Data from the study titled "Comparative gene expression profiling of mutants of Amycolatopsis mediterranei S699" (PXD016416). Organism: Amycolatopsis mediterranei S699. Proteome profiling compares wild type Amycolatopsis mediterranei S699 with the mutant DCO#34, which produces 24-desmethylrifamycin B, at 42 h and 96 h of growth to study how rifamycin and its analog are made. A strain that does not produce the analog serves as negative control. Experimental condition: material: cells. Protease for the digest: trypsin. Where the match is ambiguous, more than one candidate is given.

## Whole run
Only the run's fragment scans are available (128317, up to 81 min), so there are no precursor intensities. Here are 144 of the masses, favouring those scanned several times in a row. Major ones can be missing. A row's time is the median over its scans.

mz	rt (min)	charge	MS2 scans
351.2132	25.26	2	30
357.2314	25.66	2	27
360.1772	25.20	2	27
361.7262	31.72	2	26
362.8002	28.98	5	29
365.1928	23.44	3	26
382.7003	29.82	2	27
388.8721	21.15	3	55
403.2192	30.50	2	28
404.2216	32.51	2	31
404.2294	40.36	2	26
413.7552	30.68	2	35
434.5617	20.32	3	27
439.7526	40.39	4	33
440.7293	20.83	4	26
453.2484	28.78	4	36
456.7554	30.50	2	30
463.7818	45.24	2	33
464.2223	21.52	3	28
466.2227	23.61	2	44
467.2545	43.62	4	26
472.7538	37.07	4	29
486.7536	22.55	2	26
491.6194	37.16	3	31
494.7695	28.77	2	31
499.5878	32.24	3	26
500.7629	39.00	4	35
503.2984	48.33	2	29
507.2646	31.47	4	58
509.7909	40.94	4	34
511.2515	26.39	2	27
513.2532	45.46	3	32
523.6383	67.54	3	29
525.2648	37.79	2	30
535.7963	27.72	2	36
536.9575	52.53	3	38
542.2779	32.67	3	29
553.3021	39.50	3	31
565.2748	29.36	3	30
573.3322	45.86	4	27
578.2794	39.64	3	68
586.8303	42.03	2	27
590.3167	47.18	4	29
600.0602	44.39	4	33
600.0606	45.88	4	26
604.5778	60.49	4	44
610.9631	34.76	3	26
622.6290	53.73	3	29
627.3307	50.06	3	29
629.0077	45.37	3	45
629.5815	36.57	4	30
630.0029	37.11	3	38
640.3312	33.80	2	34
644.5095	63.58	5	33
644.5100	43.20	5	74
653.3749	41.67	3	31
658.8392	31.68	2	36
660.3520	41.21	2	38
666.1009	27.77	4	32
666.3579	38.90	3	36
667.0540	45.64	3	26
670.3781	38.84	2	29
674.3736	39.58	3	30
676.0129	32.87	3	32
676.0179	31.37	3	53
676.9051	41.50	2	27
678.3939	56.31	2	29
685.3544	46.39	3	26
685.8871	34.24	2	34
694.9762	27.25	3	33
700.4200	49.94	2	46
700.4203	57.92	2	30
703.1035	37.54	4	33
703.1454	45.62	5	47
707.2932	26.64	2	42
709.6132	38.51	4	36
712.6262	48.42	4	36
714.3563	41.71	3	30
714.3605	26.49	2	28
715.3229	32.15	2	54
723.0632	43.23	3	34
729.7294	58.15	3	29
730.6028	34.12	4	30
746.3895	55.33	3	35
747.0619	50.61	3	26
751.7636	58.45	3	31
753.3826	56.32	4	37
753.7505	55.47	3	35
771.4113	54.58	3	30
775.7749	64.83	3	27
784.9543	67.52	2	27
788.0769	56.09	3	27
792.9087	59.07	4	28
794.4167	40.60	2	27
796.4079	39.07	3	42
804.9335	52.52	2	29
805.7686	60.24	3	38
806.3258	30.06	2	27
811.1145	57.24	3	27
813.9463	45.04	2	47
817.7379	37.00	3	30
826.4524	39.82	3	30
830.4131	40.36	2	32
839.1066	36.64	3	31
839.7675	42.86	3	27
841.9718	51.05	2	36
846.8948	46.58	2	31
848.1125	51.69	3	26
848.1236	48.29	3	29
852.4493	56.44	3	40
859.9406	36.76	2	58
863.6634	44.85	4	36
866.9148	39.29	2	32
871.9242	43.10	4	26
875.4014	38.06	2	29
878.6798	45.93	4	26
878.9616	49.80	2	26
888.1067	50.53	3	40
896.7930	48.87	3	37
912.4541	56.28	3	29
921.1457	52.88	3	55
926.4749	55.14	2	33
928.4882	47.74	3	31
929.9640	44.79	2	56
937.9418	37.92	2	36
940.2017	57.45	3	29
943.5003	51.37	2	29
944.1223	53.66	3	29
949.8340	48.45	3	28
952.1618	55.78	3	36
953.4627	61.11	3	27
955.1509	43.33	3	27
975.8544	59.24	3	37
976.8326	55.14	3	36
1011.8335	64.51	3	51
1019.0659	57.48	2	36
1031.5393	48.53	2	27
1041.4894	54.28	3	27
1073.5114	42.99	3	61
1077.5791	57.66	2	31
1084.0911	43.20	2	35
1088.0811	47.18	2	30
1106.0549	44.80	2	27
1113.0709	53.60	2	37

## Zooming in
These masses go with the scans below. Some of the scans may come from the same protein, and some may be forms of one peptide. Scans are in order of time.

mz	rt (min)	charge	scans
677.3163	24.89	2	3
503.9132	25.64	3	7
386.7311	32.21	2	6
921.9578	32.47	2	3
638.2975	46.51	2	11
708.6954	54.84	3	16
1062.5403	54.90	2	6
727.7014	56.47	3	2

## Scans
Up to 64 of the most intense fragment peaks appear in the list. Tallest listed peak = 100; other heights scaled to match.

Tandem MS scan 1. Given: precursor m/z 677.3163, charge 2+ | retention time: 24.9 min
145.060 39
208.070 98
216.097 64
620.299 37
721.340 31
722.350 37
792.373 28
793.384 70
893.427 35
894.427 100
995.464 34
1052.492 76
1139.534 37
Peak labels:
| m/z | ion |
|---|---|
| 216.097 | b3 |
| 145.060 | b2 |
| 620.299 | y6 |
| 893.427 | y9 |
| 721.340 | y7 |
| 792.373 | y8 |
Top candidate: SGASGTTATSTEAGR
Confidence: good

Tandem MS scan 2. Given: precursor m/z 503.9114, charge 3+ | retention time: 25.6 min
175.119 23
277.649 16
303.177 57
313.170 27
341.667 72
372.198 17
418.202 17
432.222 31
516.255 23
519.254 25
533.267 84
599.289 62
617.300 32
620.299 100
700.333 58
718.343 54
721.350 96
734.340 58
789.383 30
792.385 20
Compared with scan 1, the neutral mass is about 156.09 Da heavier. Recurring here: that scan's y6, y7 and y8. Shifted by that mass: scan 1's b3 to 372.198 (b4 here).
Peak labels:
| m/z | ion |
|---|---|
| 620.299 | y6 |
| 721.350 | y7 |
| 533.267 | y5 |
| 599.289 | b7-H2O |
| 700.333 | b8-H2O |
| 303.177 | y3 |
| 718.343 | b8 |
| 617.300 | b7 |
| 432.222 | y4 |
| 789.383 | b9 |
| 175.119 | y1 |
| 516.255 | b6 |
| 792.385 | y8 |
| 372.198 | b4 |
Top candidate: RSGASGTTATSTEAGR
Confidence: firm

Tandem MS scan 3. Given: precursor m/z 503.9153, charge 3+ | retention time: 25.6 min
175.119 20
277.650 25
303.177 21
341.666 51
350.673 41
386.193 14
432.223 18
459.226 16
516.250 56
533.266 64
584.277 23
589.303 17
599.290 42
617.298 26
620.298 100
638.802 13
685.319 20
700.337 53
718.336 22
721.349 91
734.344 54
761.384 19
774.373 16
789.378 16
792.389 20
Same precursor as scan 2 and at about the same time. Recurring here: scan 2's b9, y1, y3, y4, y5, y6, y7 and y8.
Peak labels:
| m/z | ion |
|---|---|
| 620.298 | y6 |
| 721.349 | y7 |
| 533.266 | y5 |
| 516.250 | b6 |
| 700.337 | b8-H2O |
| 599.290 | b7-H2O |
| 350.673 | b8-H2O²⁺ |
| 617.298 | b7 |
| 718.336 | b8 |
| 303.177 | y3 |
| 175.119 | y1 |
| 792.389 | y8 |
| 761.384 | a9 |
| 432.223 | y4 |
| 589.303 | a7 |
| 774.373 | y8-H2O |
| 789.378 | b9 |
| 459.226 | b5 |
| 386.193 | b9-H2O²⁺ |
Top candidate: RSGASGTTATSTEAGR
Confidence: firm

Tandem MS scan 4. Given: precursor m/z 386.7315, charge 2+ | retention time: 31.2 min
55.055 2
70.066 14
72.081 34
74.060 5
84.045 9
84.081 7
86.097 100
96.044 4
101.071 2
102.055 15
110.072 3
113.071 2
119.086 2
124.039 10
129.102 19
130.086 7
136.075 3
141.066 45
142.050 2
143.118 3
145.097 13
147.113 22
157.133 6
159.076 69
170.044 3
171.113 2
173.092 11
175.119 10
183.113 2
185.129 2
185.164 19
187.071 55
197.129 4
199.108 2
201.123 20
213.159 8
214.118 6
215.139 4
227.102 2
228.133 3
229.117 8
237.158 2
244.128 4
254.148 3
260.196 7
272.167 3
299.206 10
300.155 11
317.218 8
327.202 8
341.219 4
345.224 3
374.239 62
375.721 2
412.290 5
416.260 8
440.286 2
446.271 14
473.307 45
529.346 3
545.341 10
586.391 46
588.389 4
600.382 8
Peak labels:
| m/z | ion |
|---|---|
| 86.097 | imm(L/I) |
| 159.076 | a2 |
| 374.239 | y4 |
| 187.071 | b2 |
| 586.391 | y6 |
| 473.307 | y5 |
| 72.081 | imm(V) |
| 147.113 | y1 |
| 185.164 | int. LV-CO |
| 129.102 | y1-H2O |
| 102.055 | imm(E) |
| 300.155 | b3 |
| 299.206 | y3-H2O |
| 84.045 | imm(E-H2O) |
| 327.202 | int. LVGG |
| 317.218 | y3 |
| 213.159 | int. LV |
| 84.081 | imm(K-NH3) |
| 130.086 | y1-NH3 |
| 260.196 | y2 |
| 214.118 | int. VGG |
| 143.118 | int. GL-CO |
| 228.133 | int. GGL |
| 237.158 | y5²⁺ |
| 171.113 | int. GL |
Top candidate: GELVGGLK
Confidence: firm
Probable second peptide in the scan: TAALAGLR/2 at m/z 386.74, with b2 173.092, y1 175.119, b3 244.128, y3 345.224, y4 416.260, y5 529.346, y6 600.382

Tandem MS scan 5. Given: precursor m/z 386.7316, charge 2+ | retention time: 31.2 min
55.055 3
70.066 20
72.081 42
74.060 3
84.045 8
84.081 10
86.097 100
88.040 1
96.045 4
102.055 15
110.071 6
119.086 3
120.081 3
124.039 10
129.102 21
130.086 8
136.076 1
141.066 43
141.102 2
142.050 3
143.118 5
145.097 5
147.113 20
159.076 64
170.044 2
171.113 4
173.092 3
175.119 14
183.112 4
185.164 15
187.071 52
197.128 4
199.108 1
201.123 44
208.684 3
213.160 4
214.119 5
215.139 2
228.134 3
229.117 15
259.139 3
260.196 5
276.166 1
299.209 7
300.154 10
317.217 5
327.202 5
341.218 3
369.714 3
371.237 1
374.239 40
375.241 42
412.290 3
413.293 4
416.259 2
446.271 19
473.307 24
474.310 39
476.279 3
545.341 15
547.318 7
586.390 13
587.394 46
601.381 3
Same precursor as scan 4 and at about the same time. Shared peaks include scan 4's b2, b3, y1, y2, y3, y4, y5 and y6.
Peak labels:
| m/z | ion |
|---|---|
| 86.097 | imm(L/I) |
| 159.076 | a2 |
| 187.071 | b2 |
| 72.081 | imm(V) |
| 374.239 | y4 |
| 473.307 | y5 |
| 129.102 | y1-H2O |
| 147.113 | y1 |
| 102.055 | imm(E) |
| 185.164 | int. LV-CO |
| 586.390 | y6 |
| 300.154 | b3 |
| 84.081 | imm(K-NH3) |
| 84.045 | imm(E-H2O) |
| 130.086 | y1-NH3 |
| 299.209 | y3-H2O |
| 317.217 | y3 |
| 327.202 | int. LVGG |
| 260.196 | y2 |
| 214.119 | int. VGG |
| 143.118 | int. GL-CO |
| 213.160 | int. LV |
| 171.113 | int. GL |
| 228.134 | int. GGL |
Top candidate: GELVGGLK
Confidence: firm

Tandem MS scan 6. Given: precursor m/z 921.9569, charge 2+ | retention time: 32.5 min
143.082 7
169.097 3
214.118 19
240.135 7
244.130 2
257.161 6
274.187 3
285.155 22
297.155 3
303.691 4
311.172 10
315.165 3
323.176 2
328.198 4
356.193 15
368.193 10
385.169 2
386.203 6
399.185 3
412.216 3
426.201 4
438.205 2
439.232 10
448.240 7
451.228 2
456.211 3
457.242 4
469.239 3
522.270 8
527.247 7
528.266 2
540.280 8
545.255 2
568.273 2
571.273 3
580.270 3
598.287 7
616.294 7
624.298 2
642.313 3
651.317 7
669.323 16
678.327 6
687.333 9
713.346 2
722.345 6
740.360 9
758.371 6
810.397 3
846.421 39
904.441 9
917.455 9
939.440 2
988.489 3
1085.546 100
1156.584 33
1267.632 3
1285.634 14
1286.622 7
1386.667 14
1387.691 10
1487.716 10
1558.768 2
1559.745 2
Peak labels:
| m/z | ion |
|---|---|
| 1085.546 | y11 |
| 846.421 | y8 |
| 1156.584 | y12 |
| 285.155 | b4 |
| 214.118 | b3 |
| 669.323 | b8-H2O |
| 356.193 | b5 |
| 1285.634 | y13 |
| 1386.667 | y14 |
| 439.232 | b6-H2O |
| 1487.716 | y15 |
| 311.172 | int. APAA |
| 917.455 | y9 |
| 740.360 | b9-H2O |
| 687.333 | b8 |
| 540.280 | b7-H2O |
| 143.082 | b2 |
| 240.135 | int. APA |
| 448.240 | y4 |
| 678.327 | y6 |
| 758.371 | b9 |
| 257.161 | a4 |
| 457.242 | b6 |
| 328.198 | a5 |
| 571.273 | int. PATETA |
| 1267.632 | y13-H2O |
| 169.097 | int. AP |
| 988.489 | y10 |
| 399.185 | int. TEAP |
| 315.165 | int. AAAT |
| 244.130 | int. AAT |
| 1558.768 | y16 |
Top candidate: AAAAATTEAPAAPATETAEK
Confidence: firm

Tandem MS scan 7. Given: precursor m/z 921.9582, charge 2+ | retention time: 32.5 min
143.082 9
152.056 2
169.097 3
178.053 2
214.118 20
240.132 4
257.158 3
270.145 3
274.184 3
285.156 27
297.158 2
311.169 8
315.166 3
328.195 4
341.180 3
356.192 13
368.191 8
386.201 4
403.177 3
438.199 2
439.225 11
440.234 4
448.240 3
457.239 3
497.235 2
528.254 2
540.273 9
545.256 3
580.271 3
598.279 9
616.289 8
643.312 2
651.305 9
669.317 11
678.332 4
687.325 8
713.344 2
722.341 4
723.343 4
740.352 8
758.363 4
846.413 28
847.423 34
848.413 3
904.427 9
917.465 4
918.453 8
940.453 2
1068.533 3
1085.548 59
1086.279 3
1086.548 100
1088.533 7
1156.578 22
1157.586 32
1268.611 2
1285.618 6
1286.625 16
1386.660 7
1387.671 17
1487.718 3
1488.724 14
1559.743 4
Same precursor as scan 6 and at about the same time. Shared peaks include scan 6's y6, y8, y9, y11, y12, y13, y14 and y15.
Peak labels:
| m/z | ion |
|---|---|
| 1085.548 | y11 |
| 846.413 | y8 |
| 285.156 | b4 |
| 1156.578 | y12 |
| 214.118 | b3 |
| 356.192 | b5 |
| 669.317 | b8-H2O |
| 439.225 | b6-H2O |
| 540.273 | b7-H2O |
| 143.082 | b2 |
| 687.325 | b8 |
| 311.169 | int. APAA |
| 740.352 | b9-H2O |
| 1386.660 | y14 |
| 1285.618 | y13 |
| 240.132 | int. APA |
| 678.332 | y6 |
| 758.363 | b9 |
| 328.195 | a5 |
| 917.465 | y9 |
| 457.239 | b6 |
| 257.158 | a4 |
| 169.097 | int. AP |
| 341.180 | int. APAT |
| 448.240 | y4 |
| 1068.533 | y11-NH3 |
| 315.166 | int. AAAT |
| 270.145 | int. PAT |
| 1487.718 | y15 |
| 1268.611 | y13-NH3 |
| 643.312 | y13²⁺ |
Top candidate: AAAAATTEAPAAPATETAEK
Confidence: firm

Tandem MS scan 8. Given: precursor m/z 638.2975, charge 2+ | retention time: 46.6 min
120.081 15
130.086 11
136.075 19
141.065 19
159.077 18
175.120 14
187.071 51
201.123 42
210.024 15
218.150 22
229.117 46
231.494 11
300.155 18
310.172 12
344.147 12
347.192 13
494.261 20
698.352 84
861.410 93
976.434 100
Peak labels:
| m/z | ion |
|---|---|
| 976.434 | y8 |
| 861.410 | y7 |
| 698.352 | y6 |
| 187.071 | b2 |
| 229.117 | int. DI |
| 201.123 | y2-NH3 |
| 218.150 | y2 |
| 494.261 | y4 |
| 136.075 | imm(Y) |
| 159.077 | a2 |
| 300.155 | b3 |
| 120.081 | imm(F) |
| 347.192 | y3 |
| 344.147 | int. DID |
| 130.086 | y1-NH3 |
Top candidate: ADIDYGFFEAK
Confidence: firm

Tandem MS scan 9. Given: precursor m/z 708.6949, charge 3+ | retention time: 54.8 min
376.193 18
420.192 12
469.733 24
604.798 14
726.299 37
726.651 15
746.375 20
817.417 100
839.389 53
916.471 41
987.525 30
Peak labels:
| m/z | ion |
|---|---|
| 817.417 | y7 |
| 839.389 | b8 |
| 916.471 | y8 |
| 726.299 | b7 |
| 987.525 | y9 |
| 746.375 | y6 |
| 376.193 | y3 |
Top candidate: NPEADAQLVAQAVAEQLSNR
Confidence: good

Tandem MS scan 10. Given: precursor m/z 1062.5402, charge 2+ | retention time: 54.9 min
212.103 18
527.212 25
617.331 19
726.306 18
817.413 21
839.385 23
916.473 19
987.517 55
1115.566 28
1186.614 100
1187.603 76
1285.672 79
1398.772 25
The same neutral mass as scan 9, in a different charge state and at about the same time. The peaks in common include scan 9's b7, b8, y7, y8 and y9.
Peak labels:
| m/z | ion |
|---|---|
| 1186.614 | y11 |
| 1285.672 | y12 |
| 987.517 | y9 |
| 1115.566 | y10 |
| 1398.772 | y13 |
| 527.212 | b5 |
| 839.385 | b8 |
| 817.413 | y7 |
| 916.473 | y8 |
| 617.331 | y5 |
| 726.306 | b7 |
| 212.103 | b2 |
Top candidate: NPEADAQLVAQAVAEQLSNR
Confidence: firm

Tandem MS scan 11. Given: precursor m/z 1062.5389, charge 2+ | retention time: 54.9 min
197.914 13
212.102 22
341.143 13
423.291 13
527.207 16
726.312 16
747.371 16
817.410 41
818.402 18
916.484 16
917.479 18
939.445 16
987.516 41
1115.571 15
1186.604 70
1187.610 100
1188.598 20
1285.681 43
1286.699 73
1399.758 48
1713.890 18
Same neutral mass as scan 9, in a different charge state and at about the same time. The peaks in common include that scan's y7, y8 and y9.
Peak labels:
| m/z | ion |
|---|---|
| 1187.610 | y11 13C |
| 1186.604 | y11 |
| 1285.681 | y12 |
| 987.516 | y9 |
| 817.410 | y7 |
| 212.102 | b2 |
| 527.207 | b5 |
| 916.484 | y8 |
| 1115.571 | y10 |
| 341.143 | b3 |
Top candidate: NPEADAQLVAQAVAEQLSNR
Confidence: firm

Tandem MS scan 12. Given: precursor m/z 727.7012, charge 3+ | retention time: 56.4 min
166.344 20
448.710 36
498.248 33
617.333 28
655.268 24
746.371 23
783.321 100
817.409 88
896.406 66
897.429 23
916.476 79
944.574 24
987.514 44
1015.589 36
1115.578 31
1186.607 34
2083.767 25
Peak labels:
| m/z | ion |
|---|---|
| 783.321 | b7 |
| 817.409 | y7 |
| 916.476 | y8 |
| 896.406 | b8 |
| 987.514 | y9 |
| 1186.607 | y11 |
| 1115.578 | y10 |
| 617.333 | y5 |
| 655.268 | b6 |
| 746.371 | y6 |
Top candidate: [+57.0215]-NPEADAQLVAQAVAEQLSNR
Confidence: speculative
Next best: NPEAD[+57.0215]AQLVAQAVAEQLSNR (speculative); NPE[+57.0215]ADAQLVAQAVAEQLSNR (speculative)
The site of the modification is ambiguous.

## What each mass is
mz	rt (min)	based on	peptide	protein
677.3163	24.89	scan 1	SGASGTTATSTEAGR	rpsC
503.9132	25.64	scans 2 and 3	RSGASGTTATSTEAGR	rpsC
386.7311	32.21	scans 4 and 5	GELVGGLK	rpsC
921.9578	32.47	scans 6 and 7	AAAAATTEAPAAPATETAEK	rpsC
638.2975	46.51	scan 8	ADIDYGFFEAK	rpsC
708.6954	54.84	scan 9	NPEADAQLVAQAVAEQLSNR	rpsC
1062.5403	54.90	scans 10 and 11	NPEADAQLVAQAVAEQLSNR	rpsC
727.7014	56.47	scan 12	[+57.0215]-NPEADAQLVAQAVAEQLSNR (only a guess)	rpsC, if the peptide is right

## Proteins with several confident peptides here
- Scans 1, 2, 3, 4, 5, 6, 7, 8, 9, 10 and 11: 6 peptides of Small ribosomal subunit protein uS3 (rpsC, A0A9R0NRB5). These scans cover residues 107-126, 180-190, 205-212 and 241-276 of its 279 residues. Scan 12 may belong here too.